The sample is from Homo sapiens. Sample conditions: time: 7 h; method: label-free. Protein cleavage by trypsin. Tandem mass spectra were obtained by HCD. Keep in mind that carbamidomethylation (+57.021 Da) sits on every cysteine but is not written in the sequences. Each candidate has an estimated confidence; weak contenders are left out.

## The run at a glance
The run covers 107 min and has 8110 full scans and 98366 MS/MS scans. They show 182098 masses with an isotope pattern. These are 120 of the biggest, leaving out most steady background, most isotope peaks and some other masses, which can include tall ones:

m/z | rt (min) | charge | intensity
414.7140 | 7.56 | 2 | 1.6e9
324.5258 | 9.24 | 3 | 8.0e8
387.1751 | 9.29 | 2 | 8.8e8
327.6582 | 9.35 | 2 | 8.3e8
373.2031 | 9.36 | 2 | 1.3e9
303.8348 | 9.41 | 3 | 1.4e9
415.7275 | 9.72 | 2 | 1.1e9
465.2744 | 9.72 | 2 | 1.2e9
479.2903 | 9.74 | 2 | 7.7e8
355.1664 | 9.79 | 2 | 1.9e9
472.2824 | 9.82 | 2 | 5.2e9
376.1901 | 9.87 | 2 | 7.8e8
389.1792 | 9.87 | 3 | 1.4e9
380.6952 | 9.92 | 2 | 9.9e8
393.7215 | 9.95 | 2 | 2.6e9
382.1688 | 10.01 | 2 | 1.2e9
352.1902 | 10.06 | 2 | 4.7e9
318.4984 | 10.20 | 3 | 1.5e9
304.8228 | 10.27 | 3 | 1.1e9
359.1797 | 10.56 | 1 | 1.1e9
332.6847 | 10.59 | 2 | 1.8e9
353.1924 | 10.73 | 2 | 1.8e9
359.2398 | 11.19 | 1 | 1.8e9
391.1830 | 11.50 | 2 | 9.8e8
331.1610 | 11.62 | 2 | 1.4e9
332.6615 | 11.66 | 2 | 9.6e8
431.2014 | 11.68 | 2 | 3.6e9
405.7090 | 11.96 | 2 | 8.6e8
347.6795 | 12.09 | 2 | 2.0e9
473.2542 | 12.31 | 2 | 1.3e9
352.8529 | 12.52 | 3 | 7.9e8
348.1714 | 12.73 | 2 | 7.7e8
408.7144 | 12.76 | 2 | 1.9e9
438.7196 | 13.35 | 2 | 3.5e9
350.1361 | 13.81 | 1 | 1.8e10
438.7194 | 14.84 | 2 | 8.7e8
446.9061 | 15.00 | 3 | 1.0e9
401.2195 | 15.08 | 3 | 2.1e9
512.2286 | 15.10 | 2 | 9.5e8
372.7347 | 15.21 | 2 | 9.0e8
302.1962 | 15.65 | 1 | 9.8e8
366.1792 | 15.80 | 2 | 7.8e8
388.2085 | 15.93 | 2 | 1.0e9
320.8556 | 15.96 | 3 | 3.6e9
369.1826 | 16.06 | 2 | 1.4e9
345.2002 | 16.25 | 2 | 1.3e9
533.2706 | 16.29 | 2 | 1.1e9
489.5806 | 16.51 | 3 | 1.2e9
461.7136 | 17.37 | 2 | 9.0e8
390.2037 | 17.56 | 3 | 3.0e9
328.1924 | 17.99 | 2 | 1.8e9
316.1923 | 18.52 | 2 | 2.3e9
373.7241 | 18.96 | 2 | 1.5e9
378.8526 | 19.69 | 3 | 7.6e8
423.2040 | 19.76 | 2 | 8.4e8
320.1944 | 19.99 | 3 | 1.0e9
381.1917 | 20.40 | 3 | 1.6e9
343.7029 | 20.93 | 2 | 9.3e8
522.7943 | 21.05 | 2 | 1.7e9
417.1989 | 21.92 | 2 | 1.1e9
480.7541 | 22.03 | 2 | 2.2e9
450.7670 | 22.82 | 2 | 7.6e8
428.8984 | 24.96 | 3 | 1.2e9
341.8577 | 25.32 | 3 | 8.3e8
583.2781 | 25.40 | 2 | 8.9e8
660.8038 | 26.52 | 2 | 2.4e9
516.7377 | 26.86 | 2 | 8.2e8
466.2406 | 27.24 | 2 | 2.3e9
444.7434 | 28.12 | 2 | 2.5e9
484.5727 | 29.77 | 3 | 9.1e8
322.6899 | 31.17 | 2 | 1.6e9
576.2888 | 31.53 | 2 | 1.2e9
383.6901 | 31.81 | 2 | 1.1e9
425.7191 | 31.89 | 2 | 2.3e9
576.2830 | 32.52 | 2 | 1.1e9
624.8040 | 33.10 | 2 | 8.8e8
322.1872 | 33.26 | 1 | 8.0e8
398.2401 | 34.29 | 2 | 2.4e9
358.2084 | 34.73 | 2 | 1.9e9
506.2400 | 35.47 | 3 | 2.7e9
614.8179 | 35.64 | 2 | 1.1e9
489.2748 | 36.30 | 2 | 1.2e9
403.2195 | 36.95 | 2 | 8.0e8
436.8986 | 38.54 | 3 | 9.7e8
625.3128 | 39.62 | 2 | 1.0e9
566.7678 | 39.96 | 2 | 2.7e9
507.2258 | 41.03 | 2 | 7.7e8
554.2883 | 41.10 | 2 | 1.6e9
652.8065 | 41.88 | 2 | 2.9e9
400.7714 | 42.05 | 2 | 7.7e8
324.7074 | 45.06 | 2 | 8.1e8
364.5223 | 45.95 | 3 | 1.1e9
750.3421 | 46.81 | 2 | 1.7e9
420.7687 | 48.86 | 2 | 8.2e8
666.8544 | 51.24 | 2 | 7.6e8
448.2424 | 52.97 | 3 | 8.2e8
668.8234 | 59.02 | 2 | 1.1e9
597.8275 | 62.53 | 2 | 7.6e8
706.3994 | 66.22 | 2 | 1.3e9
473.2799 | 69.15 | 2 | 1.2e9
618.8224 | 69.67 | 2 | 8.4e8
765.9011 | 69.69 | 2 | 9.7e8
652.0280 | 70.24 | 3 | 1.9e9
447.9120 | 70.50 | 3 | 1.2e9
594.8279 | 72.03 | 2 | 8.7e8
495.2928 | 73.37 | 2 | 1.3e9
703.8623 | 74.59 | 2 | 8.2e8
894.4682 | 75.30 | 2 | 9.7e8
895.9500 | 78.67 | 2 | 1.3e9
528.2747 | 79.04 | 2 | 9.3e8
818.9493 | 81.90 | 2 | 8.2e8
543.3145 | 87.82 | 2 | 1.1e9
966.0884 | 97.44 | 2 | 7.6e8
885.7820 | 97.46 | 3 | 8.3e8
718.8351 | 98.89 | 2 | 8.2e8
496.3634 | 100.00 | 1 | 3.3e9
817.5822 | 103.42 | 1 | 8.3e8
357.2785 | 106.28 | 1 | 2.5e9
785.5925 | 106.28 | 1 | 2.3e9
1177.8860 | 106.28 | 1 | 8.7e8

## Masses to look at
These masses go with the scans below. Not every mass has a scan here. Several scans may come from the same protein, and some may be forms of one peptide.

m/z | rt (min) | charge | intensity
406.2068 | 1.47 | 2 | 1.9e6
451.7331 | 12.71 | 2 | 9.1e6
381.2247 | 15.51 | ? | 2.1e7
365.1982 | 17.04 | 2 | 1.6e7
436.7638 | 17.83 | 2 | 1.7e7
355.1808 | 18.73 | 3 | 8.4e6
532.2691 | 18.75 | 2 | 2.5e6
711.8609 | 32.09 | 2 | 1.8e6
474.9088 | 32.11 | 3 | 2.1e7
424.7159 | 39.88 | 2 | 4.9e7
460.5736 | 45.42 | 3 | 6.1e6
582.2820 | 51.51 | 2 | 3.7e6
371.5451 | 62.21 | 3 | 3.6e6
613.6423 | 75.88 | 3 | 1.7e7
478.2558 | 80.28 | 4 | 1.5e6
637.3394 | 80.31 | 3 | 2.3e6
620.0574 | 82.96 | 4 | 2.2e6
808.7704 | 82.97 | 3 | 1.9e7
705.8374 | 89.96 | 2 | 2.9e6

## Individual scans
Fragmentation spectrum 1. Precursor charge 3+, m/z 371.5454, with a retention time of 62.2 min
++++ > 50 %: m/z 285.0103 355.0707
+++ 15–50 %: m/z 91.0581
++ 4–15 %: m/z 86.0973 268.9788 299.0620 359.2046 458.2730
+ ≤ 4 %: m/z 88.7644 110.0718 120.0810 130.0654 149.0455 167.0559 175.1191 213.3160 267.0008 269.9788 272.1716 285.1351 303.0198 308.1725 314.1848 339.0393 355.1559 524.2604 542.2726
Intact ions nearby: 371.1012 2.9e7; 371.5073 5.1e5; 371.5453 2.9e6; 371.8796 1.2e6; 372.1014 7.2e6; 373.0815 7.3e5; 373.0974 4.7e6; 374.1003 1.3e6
Sequences that fit:
1. GIHFSIVSPR (0.90)
Protein: Mediator of RNA polymerase II transcription subunit 25 (MED25, Q71SY5)
Fragment ions: 86.0973 [imm L/I] | 110.0718 [imm H] | 120.0810 [imm F] | 175.1191 [y1] | 272.1716 [y2] | 308.1725 [b3] | 359.2046 [y3] | 458.2730 [y4] | 524.2604 [b5-H2O] | 542.2726 [b5]

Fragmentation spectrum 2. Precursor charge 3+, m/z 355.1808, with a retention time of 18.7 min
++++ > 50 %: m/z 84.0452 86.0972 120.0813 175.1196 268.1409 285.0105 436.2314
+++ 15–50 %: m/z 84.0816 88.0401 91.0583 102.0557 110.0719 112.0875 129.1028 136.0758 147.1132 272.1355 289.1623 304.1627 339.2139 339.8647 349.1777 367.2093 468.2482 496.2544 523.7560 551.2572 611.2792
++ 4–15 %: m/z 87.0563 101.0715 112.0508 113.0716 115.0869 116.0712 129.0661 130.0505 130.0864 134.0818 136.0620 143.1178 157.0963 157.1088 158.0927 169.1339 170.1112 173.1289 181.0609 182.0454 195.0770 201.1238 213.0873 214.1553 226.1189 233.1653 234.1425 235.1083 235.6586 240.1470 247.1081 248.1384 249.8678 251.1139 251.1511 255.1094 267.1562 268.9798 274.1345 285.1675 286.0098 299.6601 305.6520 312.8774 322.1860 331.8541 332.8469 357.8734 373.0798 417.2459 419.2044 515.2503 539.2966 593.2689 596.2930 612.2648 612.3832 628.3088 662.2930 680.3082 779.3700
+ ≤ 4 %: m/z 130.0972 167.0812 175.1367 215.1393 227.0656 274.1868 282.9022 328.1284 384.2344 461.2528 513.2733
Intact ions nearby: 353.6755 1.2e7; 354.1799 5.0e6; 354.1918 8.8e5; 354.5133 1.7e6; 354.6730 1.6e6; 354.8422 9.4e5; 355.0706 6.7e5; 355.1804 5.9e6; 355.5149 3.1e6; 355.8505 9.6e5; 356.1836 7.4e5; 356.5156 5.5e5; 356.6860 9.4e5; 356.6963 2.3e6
Sequences that fit:
1. QRVEDFNR (0.99)
Protein: Protein FAM32A (FAM32A, Q9Y421)
Fragment ions: 84.0452 [imm E-H2O] | 87.0563 [imm N] | 88.0401 [imm D] | 101.0715 [a1] | 102.0557 [imm E] | 112.0875 [imm R-NH3] | 120.0813 [imm F] | 134.0818 [b2-H2O++] | 157.1088 [y1-H2O] | 158.0927 [y1-NH3] | 175.1196 [y1] | 248.1384 [b4-H2O++] | 267.1562 [b2-H2O] | 268.1409 [b2-NH3] | 272.1355 [y2-NH3] | 285.1675 [b2] | 289.1623 [y2] | 305.6520 [b5-H2O++] | 349.1777 [precursor-H2O+++] | 367.2093 [b3-NH3] | 384.2344 [b3] | 419.2044 [y3-NH3] | 436.2314 [y3] | 496.2544 [b4-NH3] | 513.2733 [b4] | 551.2572 [y4] | 611.2792 [b5-NH3] | 628.3088 [b5] | 662.2930 [y5-H2O] | 680.3082 [y5] | 779.3700 [y6]

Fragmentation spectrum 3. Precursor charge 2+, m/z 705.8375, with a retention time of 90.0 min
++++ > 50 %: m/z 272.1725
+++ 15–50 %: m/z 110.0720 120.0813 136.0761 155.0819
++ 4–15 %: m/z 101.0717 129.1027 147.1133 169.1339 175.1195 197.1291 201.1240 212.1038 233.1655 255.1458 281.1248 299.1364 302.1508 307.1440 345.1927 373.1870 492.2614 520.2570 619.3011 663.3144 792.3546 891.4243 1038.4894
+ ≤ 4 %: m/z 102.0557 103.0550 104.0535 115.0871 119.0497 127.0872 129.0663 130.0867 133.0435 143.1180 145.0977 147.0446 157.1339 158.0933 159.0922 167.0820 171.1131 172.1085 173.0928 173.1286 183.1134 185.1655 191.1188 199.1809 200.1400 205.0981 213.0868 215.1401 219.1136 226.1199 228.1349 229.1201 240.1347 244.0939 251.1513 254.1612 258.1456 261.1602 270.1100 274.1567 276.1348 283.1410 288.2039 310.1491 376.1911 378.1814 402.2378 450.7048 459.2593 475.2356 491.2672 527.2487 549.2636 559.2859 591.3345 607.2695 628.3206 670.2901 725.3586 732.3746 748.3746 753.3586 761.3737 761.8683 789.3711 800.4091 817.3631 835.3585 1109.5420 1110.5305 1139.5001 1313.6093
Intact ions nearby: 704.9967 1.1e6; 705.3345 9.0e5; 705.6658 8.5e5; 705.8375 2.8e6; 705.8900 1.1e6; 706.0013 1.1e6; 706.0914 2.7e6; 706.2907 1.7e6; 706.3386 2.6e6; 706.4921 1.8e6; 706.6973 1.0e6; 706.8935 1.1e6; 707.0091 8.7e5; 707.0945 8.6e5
Sequences that fit:
1. PGFAFVEFEDPR (0.99)
Protein: Serine/arginine-rich splicing factor 7 (SRSF7, Q16629) (or a close relative)
Fragment ions: 102.0557 [imm E] | 120.0813 [imm F] | 127.0872 [a2] | 155.0819 [b2] | 158.0933 [y1-NH3] | 175.1195 [y1] | 191.1188 [int FA-CO] | 201.1240 [int VE-CO] | 205.0981 [int GF] | 213.0868 [int DP] | 219.1136 [int FA] | 229.1201 [int VE] | 254.1612 [y2-H2O] | 255.1458 [y2-NH3] | 272.1725 [y2] | 274.1567 [a3] | 276.1348 [int GFA] | 302.1508 [b3] | 345.1927 [a4] | 373.1870 [b4] | 492.2614 [a5] | 520.2570 [b5] | 663.3144 [y5] | 748.3746 [b7] | 792.3546 [y6] | 891.4243 [y7] | 1038.4894 [y8] | 1109.5420 [y9] | 1139.5001 [b10] | 1313.6093 [y11]

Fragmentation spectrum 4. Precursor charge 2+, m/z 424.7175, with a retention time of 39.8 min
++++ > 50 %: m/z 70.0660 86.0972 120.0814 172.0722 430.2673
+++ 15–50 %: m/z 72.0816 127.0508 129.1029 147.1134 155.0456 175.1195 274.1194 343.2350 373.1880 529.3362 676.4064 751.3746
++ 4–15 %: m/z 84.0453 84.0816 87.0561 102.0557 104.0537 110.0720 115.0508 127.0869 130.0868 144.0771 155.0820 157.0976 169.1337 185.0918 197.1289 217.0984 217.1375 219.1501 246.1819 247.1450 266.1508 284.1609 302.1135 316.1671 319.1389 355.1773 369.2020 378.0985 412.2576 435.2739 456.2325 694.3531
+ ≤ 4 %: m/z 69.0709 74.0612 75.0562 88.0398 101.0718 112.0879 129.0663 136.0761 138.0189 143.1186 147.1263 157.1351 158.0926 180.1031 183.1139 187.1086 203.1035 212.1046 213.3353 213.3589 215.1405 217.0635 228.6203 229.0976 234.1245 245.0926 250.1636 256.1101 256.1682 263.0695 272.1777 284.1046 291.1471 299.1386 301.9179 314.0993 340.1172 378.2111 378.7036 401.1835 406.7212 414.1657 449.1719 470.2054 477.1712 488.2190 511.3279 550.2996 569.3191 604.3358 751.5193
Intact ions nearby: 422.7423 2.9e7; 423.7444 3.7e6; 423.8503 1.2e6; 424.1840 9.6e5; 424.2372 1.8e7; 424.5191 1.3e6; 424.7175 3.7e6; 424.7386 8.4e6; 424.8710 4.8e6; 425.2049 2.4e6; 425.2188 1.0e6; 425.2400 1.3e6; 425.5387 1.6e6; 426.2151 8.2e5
Sequences that fit:
1. PGGSDFLR (0.60)
Protein: cAMP-regulated phosphoprotein 19 (ARPP19, P56211), if the peptide is right
Fragment ions: 70.0660 [imm P] | 86.0972 [imm L/I] | 88.0398 [imm D] | 112.0879 [imm R-NH3] | 120.0814 [imm F] | 127.0869 [a2] | 155.0820 [b2] | 158.0926 [y1-NH3] | 175.1195 [y1] | 212.1046 [b3] | 299.1386 [b4] | 414.1657 [b5] | 435.2739 [y3] | 550.2996 [y4] | 694.3531 [y6] | 751.3746 [y7]

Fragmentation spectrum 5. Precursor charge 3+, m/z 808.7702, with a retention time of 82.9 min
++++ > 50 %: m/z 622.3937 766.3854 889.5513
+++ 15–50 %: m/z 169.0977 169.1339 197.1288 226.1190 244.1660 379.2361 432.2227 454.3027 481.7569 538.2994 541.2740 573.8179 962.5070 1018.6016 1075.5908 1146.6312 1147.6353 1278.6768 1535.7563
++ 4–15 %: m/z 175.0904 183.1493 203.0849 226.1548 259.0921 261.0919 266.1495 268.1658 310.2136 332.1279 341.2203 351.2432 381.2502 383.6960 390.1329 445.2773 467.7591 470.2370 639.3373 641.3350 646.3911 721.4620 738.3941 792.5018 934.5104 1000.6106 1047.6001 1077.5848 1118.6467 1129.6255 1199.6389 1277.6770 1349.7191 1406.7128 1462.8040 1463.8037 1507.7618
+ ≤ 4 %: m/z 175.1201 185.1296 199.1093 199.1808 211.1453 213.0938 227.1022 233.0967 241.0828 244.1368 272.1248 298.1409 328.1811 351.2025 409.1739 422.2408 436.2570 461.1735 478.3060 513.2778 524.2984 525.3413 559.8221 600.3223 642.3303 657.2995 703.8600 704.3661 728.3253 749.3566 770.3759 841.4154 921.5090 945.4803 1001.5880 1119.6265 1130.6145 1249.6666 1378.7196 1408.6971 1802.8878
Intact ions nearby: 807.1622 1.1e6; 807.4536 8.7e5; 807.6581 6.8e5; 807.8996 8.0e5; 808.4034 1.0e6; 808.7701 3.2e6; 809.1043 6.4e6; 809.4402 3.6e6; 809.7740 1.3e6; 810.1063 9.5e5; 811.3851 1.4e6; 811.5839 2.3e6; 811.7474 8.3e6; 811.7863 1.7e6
Sequences that fit:
1. RSPEAPQPVIAMEEPAVPAPLPK (0.99)
Protein: Hematopoietic lineage cell-specific protein (HCLS1, P14317)
Fragment ions: 169.0977 [int AP] | 169.1339 [int PV-CO] | 175.0904 [int AM-CO] | 183.1493 [int PL-CO] | 185.1296 [int IA] | 197.1288 [int PV] | 199.1093 [int PE-CO] | 203.0849 [int AM] | 211.1453 [int PL] | 226.1190 [int PQ] | 226.1548 [y2-H2O] | 227.1022 [int PE] | 233.0967 [int ME-CO] | 241.0828 [int EE-H2O] | 244.1660 [y2] | 259.0921 [int EE] | 261.0919 [int ME] | 266.1495 [int PAP] | 268.1658 [int PAV] | 298.1409 [int PEA] | 310.2136 [int PVI] | 332.1279 [int AME] | 379.2361 [int PAPL] | 381.2502 [int PVIA] | 383.6960 [b7++] | 390.1329 [int MEE] | 422.2408 [int PQPV] | 432.2227 [b8++] | 436.2570 [int PAVPA] | 445.2773 [y9++] | 454.3027 [y4] | 461.1735 [int AMEE] | 470.2370 [b4] | 481.7569 [b9++] | 513.2778 [a5] | 525.3413 [y5] | 538.2994 [b10++] | 541.2740 [b5] | 573.8179 [b11++] | 622.3937 [y6] | 639.3373 [b12++] | 641.3350 [int PVIAME] | 703.8600 [b13++] | 704.3661 [b13++ isotope] | 721.4620 [y7] | 738.3941 [a7] | 749.3566 [b7-NH3] | 766.3854 [b7] | 792.5018 [y8] | 889.5513 [y9] | 934.5104 [a9] | 945.4803 [b9-NH3] | 962.5070 [b9] | 1018.6016 [y10] | 1047.6001 [a10] | 1075.5908 [b10] | 1129.6255 [y11-H2O] | 1130.6145 [y11-NH3] | 1146.6312 [b11] | 1147.6353 [y11] | 1249.6666 [a12] | 1277.6770 [b12] | 1278.6768 [y12] | 1349.7191 [y13] | 1378.7196 [a13] | 1406.7128 [b13] | 1462.8040 [y14] | 1463.8037 [y14 isotope] | 1507.7618 [a14] | 1535.7563 [b14]

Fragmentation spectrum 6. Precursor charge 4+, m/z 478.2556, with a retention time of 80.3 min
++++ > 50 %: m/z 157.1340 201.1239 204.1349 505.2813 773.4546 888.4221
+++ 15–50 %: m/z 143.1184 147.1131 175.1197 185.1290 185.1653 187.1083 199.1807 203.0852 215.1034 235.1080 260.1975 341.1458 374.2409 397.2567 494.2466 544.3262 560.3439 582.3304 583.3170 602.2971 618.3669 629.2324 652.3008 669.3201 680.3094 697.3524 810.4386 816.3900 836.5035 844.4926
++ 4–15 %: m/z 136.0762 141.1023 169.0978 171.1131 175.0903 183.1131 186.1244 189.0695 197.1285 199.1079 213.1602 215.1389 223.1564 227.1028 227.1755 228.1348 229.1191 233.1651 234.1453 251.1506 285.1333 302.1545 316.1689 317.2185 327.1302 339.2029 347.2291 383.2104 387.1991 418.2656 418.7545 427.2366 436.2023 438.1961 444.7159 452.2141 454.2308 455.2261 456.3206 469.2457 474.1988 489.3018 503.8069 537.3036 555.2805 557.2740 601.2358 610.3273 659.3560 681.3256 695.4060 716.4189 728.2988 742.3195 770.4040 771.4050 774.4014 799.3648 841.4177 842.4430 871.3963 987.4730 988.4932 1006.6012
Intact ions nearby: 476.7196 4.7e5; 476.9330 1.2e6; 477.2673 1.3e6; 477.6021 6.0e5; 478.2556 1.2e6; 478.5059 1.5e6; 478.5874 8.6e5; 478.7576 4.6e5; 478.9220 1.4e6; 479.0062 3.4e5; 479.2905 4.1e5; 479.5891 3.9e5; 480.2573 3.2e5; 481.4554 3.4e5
Sequences that fit:
1. DLKPENILVDNDFHIK (0.99)
Protein: Receptor-interacting serine/threonine-protein kinase 1 (RIPK1, Q13546)
Fragment ions: 147.1131 [y1] | 201.1239 [a2] | 229.1191 [b2] | 260.1975 [y2] | 339.2029 [b3-H2O] | 341.1458 [int PEN] | 387.1991 [y6++] | 397.2567 [y3] | 436.2023 [y7-NH3++] | 444.7159 [y7++] | 454.2308 [int PENI] | 494.2466 [y8++] | 544.3262 [y4] | 659.3560 [y5] | 697.3524 [b6] | 810.4386 [b7] | 871.3963 [y7-NH3] | 888.4221 [y7]

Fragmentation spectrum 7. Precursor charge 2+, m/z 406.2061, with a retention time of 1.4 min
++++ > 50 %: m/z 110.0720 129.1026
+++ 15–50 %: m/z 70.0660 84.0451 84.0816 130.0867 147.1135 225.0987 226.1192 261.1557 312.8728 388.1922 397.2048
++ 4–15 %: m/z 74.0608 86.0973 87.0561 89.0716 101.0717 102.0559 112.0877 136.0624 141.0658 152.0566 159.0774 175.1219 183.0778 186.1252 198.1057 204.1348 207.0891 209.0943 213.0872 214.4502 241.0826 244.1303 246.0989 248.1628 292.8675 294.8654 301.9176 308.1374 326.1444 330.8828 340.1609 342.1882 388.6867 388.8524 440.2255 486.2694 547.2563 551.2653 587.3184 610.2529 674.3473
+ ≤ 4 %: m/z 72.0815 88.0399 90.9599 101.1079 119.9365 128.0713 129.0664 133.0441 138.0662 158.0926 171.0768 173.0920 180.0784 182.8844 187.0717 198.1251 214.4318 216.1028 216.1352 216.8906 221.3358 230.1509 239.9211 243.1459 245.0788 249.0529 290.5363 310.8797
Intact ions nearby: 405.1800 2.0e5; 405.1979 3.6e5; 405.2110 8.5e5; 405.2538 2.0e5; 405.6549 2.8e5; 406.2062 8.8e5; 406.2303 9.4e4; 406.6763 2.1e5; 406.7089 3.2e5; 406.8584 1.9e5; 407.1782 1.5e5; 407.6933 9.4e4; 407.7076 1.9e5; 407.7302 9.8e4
Sequences that fit:
1. HSTPQNK (0.99)
Protein: Deoxynucleotidyltransferase terminal-interacting protein 2 (DNTTIP2, Q5QJE6)
Fragment ions: 70.0660 [imm P] | 74.0608 [imm T] | 84.0451 [imm Q-NH3] | 84.0816 [imm K-NH3] | 87.0561 [imm N] | 101.0717 [imm Q] | 101.1079 [imm K] | 110.0720 [imm H] | 129.1026 [y1-H2O] | 130.0867 [y1-NH3] | 147.1135 [y1] | 207.0891 [b2-H2O] | 225.0987 [b2] | 243.1459 [y2-H2O] | 244.1303 [y2-NH3] | 261.1557 [y2] | 308.1374 [b3-H2O] | 326.1444 [b3] | 340.1609 [int PQN] | 397.2048 [precursor-H2O++] | 486.2694 [y4] | 551.2653 [b5] | 587.3184 [y5] | 674.3473 [y6]

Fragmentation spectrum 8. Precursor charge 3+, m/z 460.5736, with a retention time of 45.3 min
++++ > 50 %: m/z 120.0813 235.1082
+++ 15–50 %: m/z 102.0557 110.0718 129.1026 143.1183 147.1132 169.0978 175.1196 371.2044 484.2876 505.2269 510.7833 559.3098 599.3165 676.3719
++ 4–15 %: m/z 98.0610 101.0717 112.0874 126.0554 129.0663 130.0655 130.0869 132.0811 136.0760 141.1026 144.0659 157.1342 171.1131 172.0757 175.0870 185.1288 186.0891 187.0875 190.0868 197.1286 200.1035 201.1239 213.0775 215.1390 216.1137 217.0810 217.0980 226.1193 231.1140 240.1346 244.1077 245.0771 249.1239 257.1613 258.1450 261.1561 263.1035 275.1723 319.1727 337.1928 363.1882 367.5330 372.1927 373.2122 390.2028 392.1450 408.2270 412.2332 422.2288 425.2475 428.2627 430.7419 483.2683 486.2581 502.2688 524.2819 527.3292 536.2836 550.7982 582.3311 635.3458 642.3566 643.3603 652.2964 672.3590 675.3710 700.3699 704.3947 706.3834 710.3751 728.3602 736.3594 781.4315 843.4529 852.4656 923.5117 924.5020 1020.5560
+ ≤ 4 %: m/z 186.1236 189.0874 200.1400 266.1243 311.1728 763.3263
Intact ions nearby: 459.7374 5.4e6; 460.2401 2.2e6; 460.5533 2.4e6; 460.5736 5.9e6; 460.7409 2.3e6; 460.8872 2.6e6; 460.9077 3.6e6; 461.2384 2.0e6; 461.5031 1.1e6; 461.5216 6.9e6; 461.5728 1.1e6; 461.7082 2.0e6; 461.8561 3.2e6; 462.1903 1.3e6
Sequences that fit:
1. DFPPAAAQVAHQK (0.99)
Protein: Death-associated protein 1 (DAP, P51397)
Fragment ions: 101.0717 [imm Q] | 110.0718 [imm H] | 120.0813 [imm F] | 129.1026 [y1-H2O] | 130.0869 [y1-NH3] | 147.1132 [y1] | 235.1082 [a2] | 240.1346 [int PAA] | 257.1613 [y2-H2O] | 258.1450 [y2-NH3] | 263.1035 [b2] | 275.1723 [y2] | 311.1728 [int PAAA] | 373.2122 [y11+++] | 408.2270 [int PPAAA] | 412.2332 [y3] | 422.2288 [y12+++] | 483.2683 [y4] | 502.2688 [y10-NH3++] | 510.7833 [y10++] | 536.2836 [int PPAAAQ] | 550.7982 [y11-NH3++] | 559.3098 [y11++] | 582.3311 [y5] | 781.4315 [y7] | 852.4656 [y8] | 923.5117 [y9] | 1020.5560 [y10]

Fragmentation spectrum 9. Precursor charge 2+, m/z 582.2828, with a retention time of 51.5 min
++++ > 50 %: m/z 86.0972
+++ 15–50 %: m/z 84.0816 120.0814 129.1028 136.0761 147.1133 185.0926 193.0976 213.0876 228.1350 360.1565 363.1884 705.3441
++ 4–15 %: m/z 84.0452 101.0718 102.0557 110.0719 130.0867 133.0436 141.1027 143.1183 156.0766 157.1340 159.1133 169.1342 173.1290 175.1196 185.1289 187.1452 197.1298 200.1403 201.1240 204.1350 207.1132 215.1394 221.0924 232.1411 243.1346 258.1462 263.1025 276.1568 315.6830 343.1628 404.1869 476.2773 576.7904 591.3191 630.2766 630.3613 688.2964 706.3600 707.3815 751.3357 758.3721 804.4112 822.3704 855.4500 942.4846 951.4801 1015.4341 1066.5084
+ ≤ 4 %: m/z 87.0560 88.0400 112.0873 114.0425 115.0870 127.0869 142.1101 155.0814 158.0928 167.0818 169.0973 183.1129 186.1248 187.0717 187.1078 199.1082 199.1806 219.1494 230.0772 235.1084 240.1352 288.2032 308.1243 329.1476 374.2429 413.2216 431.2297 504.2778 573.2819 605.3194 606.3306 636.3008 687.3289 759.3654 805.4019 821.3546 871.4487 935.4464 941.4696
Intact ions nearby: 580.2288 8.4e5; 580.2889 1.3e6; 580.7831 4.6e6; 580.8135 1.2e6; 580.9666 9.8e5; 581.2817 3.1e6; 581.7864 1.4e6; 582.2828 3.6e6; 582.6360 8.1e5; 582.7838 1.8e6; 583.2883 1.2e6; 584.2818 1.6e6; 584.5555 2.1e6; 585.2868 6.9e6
Sequences that fit:
1. PDFVNDISEK (0.99)
Protein: Hematopoietic lineage cell-specific protein (HCLS1, P14317)
Fragment ions: 84.0452 [imm E-H2O] | 84.0816 [imm K-NH3] | 86.0972 [imm L/I] | 87.0560 [imm N] | 88.0400 [imm D] | 102.0557 [imm E] | 120.0814 [imm F] | 129.1028 [y1-H2O] | 130.0867 [y1-NH3] | 147.1133 [y1] | 173.1290 [int IS-CO] | 183.1129 [int IS-H2O] | 185.0926 [a2] | 201.1240 [int IS] | 213.0876 [b2] | 230.0772 [int ND] | 235.1084 [int DF-CO] | 258.1462 [y2-H2O] | 263.1025 [int DF] | 276.1568 [y2] | 329.1476 [int VND] | 343.1628 [int NDI] | 360.1565 [b3] | 363.1884 [y3] | 476.2773 [y4] | 573.2819 [precursor-H2O++] | 687.3289 [y6-H2O] | 688.2964 [b6] | 705.3441 [y6] | 804.4112 [y7] | 951.4801 [y8] | 1066.5084 [y9]

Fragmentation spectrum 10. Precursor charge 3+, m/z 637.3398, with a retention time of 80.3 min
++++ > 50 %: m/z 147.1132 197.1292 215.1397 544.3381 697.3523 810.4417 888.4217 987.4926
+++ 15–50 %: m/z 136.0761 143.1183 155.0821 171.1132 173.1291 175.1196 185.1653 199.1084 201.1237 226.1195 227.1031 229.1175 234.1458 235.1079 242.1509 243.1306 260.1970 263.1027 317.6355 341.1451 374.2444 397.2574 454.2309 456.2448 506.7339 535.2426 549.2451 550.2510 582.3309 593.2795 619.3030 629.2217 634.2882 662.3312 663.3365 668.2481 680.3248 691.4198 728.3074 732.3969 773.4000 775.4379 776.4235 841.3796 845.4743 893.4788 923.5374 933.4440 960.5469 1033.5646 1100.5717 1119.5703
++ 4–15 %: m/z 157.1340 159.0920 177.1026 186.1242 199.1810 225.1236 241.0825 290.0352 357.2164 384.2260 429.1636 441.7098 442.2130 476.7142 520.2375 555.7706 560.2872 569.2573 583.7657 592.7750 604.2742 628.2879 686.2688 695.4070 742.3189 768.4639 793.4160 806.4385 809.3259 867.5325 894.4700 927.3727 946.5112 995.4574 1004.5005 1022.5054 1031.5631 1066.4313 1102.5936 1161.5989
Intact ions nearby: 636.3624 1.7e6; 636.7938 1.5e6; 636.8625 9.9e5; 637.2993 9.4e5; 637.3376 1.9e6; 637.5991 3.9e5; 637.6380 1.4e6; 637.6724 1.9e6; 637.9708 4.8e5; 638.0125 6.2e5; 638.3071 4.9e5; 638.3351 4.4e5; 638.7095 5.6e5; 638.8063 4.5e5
The same neutral mass as scan 6, in a different charge state and at about the same time. Shared peaks include scan 6's b2, b6, b7, y1, y2, y3 and y7.
Sequences that fit:
1. DLKPENILVDNDFHIK (0.99)
Protein: Receptor-interacting serine/threonine-protein kinase 1 (RIPK1, Q13546)
Fragment ions: 147.1132 [y1] | 201.1237 [a2] | 229.1175 [b2] | 260.1970 [y2] | 341.1451 [int PEN] | 357.2164 [b3] | 397.2574 [y3] | 454.2309 [int PENI] | 680.3248 [b6-NH3] | 697.3523 [b6] | 773.4000 [y6] | 793.4160 [b7-NH3] | 810.4417 [b7] | 888.4217 [y7] | 923.5374 [b8] | 987.4926 [y8] | 1100.5717 [y9]
Apparently also in the isolation window: GLAAALLLCQNK/2 at m/z 636.36, with 171.1132 [b2] | 242.1509 [b3] | 384.2260 [b5] | 549.2451 [y4] | 662.3312 [y5]

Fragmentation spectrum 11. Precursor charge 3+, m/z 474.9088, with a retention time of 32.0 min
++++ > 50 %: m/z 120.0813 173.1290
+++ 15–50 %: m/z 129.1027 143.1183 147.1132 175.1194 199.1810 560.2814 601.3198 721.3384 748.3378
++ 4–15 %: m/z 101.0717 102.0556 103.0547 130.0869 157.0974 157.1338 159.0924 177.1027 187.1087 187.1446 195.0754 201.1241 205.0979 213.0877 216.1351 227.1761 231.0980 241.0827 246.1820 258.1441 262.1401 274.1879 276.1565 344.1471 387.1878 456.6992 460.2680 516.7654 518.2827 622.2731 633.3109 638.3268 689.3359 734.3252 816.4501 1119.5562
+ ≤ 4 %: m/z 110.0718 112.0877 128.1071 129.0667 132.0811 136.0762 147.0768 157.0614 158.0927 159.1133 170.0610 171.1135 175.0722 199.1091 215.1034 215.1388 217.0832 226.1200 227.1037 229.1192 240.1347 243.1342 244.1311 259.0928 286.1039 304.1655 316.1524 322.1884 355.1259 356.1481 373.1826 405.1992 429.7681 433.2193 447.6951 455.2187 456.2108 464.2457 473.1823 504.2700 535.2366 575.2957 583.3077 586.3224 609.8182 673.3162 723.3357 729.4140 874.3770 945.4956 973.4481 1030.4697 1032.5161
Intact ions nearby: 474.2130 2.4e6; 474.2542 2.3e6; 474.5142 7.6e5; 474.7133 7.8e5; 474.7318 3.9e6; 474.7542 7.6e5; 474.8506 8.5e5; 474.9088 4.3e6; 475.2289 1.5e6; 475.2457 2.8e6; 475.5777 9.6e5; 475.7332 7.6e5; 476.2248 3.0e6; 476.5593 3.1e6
Sequences that fit:
1. FGVSSESKPEEVK (0.99)
Protein: Nuclear pore complex protein Nup153 (NUP153, P49790)
Fragment ions: 102.0556 [imm E] | 120.0813 [imm F] | 129.1027 [y1-H2O] | 130.0869 [y1-NH3] | 147.1132 [y1] | 177.1027 [a2] | 205.0979 [b2] | 226.1200 [int GVS-H2O] | 244.1311 [int GVS] | 246.1820 [y2] | 304.1655 [b3] | 356.1481 [int PEE] | 464.2457 [y8-H2O++] | 504.2700 [y4] | 516.7654 [y9++] | 560.2814 [y10++] | 583.3077 [y5-H2O] | 601.3198 [y5] | 609.8182 [y11++] | 638.3268 [y12++] | 729.4140 [y6] | 816.4501 [y7] | 945.4956 [y8] | 1032.5161 [y9] | 1119.5562 [y10]

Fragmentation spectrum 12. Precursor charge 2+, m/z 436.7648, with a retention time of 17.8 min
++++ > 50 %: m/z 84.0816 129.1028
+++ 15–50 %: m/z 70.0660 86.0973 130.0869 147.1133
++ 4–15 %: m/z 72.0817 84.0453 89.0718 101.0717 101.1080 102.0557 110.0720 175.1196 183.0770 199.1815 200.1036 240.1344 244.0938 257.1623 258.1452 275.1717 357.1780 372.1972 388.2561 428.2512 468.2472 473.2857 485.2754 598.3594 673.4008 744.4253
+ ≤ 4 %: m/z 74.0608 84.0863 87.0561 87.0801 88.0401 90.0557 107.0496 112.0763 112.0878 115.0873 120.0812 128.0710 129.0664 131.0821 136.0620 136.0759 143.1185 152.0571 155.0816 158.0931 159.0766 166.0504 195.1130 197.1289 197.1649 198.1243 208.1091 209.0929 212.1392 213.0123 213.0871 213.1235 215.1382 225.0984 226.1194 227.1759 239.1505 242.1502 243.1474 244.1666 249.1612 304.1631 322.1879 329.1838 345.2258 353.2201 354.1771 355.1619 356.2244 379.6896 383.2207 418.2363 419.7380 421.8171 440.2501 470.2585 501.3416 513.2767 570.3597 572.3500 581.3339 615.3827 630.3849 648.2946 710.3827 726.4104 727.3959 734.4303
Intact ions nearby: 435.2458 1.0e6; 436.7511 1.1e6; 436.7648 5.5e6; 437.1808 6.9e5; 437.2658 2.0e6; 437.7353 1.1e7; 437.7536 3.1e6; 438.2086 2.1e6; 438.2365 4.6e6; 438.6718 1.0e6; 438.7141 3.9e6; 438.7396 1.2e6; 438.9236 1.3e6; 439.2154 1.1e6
Sequences that fit:
1. KNELLQK (0.99)
Protein: Deoxynucleotidyltransferase terminal-interacting protein 2 (DNTTIP2, Q5QJE6) (or a close relative)
Fragment ions: 84.0453 [imm E-H2O] | 84.0816 [imm K-NH3] | 86.0973 [imm L/I] | 87.0561 [imm N] | 101.0717 [imm Q] | 101.1080 [a1] | 102.0557 [imm E] | 129.1028 [y1-H2O] | 130.0869 [y1-NH3] | 147.1133 [y1] | 226.1194 [b2-NH3] | 243.1474 [b2] | 257.1623 [y2-H2O] | 258.1452 [y2-NH3] | 275.1717 [y2] | 354.1771 [b3-H2O] | 355.1619 [b3-NH3] | 357.1780 [int NEL] | 388.2561 [y3] | 428.2512 [precursor-NH3++] | 468.2472 [b4-NH3] | 485.2754 [b4] | 501.3416 [y4] | 570.3597 [a5] | 581.3339 [b5-NH3] | 598.3594 [b5] | 630.3849 [y5] | 726.4104 [b6] | 727.3959 [y6-NH3] | 744.4253 [y6]

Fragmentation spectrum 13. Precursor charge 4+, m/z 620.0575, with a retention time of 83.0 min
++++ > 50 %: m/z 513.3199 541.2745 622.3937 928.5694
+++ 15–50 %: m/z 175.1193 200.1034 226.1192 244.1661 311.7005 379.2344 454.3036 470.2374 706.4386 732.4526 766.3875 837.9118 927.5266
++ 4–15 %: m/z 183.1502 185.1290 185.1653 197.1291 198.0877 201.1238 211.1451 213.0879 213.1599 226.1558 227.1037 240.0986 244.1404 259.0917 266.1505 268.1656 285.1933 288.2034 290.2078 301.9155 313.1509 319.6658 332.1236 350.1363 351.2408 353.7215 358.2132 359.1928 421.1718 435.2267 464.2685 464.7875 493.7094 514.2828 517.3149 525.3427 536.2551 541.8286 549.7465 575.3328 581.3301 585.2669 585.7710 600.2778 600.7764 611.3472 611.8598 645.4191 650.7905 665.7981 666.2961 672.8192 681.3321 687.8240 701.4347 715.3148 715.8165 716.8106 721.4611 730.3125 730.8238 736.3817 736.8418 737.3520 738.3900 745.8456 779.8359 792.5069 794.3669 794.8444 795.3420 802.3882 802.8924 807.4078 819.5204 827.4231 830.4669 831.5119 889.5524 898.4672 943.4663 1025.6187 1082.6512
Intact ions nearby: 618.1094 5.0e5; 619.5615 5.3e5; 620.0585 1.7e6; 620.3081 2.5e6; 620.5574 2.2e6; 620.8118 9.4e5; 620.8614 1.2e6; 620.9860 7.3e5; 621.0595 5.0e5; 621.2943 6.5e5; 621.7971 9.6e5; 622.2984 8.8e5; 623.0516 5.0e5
Compared with scan 5, this peptide measures about 52.91 Da heavier. Recurring here: that scan's b7, y2, y4, y5, y6, y7, y8 and y9.
Sequences that fit:
1. RSPEAPQPVIAMEEPAVPAPLPK and an iron(III) ion in place of three protons (+52.911 Da), position not fixed by the fragments (0.90)
Protein: Hematopoietic lineage cell-specific protein (HCLS1, P14317)
Fragment ions: 226.1558 [y2-H2O] | 244.1404 [b2] | 244.1661 [y2] | 266.1505 [int PAP] | 268.1656 [int PAV] | 311.7005 [y6++] | 319.6658 [b6++] | 379.2344 [int PAPL] | 454.3036 [y4] | 470.2374 [b4] | 525.3427 [y5] | 536.2551 [y10++] | 541.2745 [b5] | 600.7764 [y11++] | 622.3937 [y6] | 666.2961 [y12++] | 721.4611 [y7] | 738.3900 [a7] | 766.3875 [b7] | 792.5069 [y8] | 794.8444 [b14++] | 795.3420 [b14++ isotope] | 889.5524 [y9]

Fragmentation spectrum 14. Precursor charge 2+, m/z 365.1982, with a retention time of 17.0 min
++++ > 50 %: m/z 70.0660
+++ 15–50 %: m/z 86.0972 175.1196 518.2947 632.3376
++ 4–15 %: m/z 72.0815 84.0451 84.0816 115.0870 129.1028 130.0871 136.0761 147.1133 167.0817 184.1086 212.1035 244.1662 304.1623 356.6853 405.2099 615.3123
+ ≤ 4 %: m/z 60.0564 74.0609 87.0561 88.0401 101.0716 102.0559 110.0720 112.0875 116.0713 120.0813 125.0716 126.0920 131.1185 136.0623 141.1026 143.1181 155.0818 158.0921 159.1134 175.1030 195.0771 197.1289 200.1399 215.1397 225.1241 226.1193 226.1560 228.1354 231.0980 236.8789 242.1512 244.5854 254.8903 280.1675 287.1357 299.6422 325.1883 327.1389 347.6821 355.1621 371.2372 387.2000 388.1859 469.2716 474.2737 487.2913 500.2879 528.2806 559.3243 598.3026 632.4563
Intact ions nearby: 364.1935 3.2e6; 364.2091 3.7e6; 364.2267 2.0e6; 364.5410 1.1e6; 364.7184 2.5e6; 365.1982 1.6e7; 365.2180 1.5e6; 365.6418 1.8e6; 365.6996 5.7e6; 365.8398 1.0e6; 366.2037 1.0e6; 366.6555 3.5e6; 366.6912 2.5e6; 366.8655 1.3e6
Sequences that fit:
1. GPGITER (0.75)
2. PGGITER (0.20)
Two adjacent residues could be the other way round.
Protein: Pannexin-2 (PANX2, Q96RD6), if the peptide is right
Fragment ions under the best match: 70.0660 [imm P] | 74.0609 [imm T] | 84.0451 [imm E-H2O] | 86.0972 [imm L/I] | 102.0559 [imm E] | 112.0875 [imm R-NH3] | 155.0818 [b2] | 158.0921 [y1-NH3] | 175.1196 [y1] | 184.1086 [a3] | 197.1289 [int IT-H2O] | 212.1035 [b3] | 215.1397 [int IT] | 231.0980 [int TE] | 287.1357 [y2-NH3] | 304.1623 [y2] | 325.1883 [b4] | 356.6853 [precursor-NH3++] | 387.2000 [y3-H2O] | 388.1859 [y3-NH3] | 405.2099 [y3] | 500.2879 [y4-H2O] | 518.2947 [y4]

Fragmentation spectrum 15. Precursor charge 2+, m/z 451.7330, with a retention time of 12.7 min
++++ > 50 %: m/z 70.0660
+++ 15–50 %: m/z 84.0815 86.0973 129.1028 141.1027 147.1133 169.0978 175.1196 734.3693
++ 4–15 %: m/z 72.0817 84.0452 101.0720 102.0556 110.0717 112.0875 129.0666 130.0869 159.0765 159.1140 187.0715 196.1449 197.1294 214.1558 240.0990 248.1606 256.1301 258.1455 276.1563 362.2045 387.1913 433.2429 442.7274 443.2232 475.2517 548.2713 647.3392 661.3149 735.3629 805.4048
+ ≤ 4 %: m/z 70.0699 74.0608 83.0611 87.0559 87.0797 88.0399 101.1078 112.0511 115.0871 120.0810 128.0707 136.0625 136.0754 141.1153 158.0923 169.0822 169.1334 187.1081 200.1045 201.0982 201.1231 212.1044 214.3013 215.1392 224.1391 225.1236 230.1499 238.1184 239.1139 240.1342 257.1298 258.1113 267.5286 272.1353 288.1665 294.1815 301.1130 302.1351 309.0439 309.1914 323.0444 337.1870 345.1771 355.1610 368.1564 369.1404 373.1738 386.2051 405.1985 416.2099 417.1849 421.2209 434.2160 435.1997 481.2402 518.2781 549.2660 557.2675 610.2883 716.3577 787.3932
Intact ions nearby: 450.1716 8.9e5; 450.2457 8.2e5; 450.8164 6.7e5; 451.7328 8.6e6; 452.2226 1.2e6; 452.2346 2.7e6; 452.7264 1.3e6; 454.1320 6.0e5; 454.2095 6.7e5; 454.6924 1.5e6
Sequences that fit:
1. PASVDANTK (0.99)
Protein: Mediator of RNA polymerase II transcription subunit 25 (MED25, Q71SY5)
Fragment ions: 70.0660 [imm P] | 72.0817 [imm V] | 74.0608 [imm T] | 84.0815 [imm K-NH3] | 87.0559 [imm N] | 88.0399 [imm D] | 101.1078 [imm K] | 129.1028 [y1-H2O] | 130.0869 [y1-NH3] | 141.1027 [a2] | 147.1133 [y1] | 159.0765 [int AS] | 159.1140 [int SV-CO] | 169.0978 [b2] | 187.0715 [int DA] | 187.1081 [int SV] | 230.1499 [y2-H2O] | 238.1184 [b3-H2O] | 240.1342 [int ASV-H2O] | 248.1606 [y2] | 256.1301 [b3] | 258.1455 [int ASV] | 301.1130 [int DAN] | 302.1351 [int SVD] | 337.1870 [b4-H2O] | 345.1771 [y3-NH3] | 362.2045 [y3] | 373.1738 [int ASVD] | 433.2429 [y4] | 442.7274 [precursor-H2O++] | 443.2232 [precursor-NH3++] | 548.2713 [y5] | 647.3392 [y6] | 716.3577 [y7-H2O] | 734.3693 [y7] | 787.3932 [y8-H2O] | 805.4048 [y8]

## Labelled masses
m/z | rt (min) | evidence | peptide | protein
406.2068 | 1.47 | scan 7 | HSTPQNK | DNTTIP2
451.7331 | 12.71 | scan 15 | PASVDANTK | MED25
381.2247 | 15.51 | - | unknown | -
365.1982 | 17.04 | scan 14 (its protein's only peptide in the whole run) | GPGITER (uncertain) | PANX2, if the peptide is right (rests on one peptide)
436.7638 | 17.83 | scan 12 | KNELLQK | DNTTIP2 (or a close relative)
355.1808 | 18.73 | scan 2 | QRVEDFNR | FAM32A
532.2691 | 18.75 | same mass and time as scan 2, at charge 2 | QRVEDFNR | FAM32A
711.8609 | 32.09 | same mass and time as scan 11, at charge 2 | FGVSSESKPEEVK | NUP153
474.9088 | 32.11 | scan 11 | FGVSSESKPEEVK | NUP153
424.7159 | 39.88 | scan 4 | PGGSDFLR (uncertain) | ARPP19, if the peptide is right
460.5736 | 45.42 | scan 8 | DFPPAAAQVAHQK | DAP
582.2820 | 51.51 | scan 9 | PDFVNDISEK | HCLS1
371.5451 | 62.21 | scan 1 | GIHFSIVSPR | MED25
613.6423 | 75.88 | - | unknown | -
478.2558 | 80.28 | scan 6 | DLKPENILVDNDFHIK | RIPK1
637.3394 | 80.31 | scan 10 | DLKPENILVDNDFHIK | RIPK1
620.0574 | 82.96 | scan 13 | RSPEAPQPVIAMEEPAVPAPLPK with an iron(III) ion in place of three protons (+52.911 Da); the site is not settled | HCLS1
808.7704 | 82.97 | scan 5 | RSPEAPQPVIAMEEPAVPAPLPK | HCLS1
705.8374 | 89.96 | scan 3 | PGFAFVEFEDPR | SRSF7 (or a close relative)

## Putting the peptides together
- Scans 1 and 15: 2 peptides of Mediator of RNA polymerase II transcription subunit 25 (MED25, Q71SY5). These scans cover residues 177-186 and 414-422 of its 747 residues.
- Scans 5, 9 and 13: 2 peptides of Hematopoietic lineage cell-specific protein (HCLS1, P14317). These scans cover residues 25-34 and 274-296 of its 486 residues.
- Scans 7 and 12: 2 peptides of Deoxynucleotidyltransferase terminal-interacting protein 2 (DNTTIP2, Q5QJE6). These scans cover residues 339-345 and 600-606 of its 756 residues. 1 of the peptides could also come from a close relative.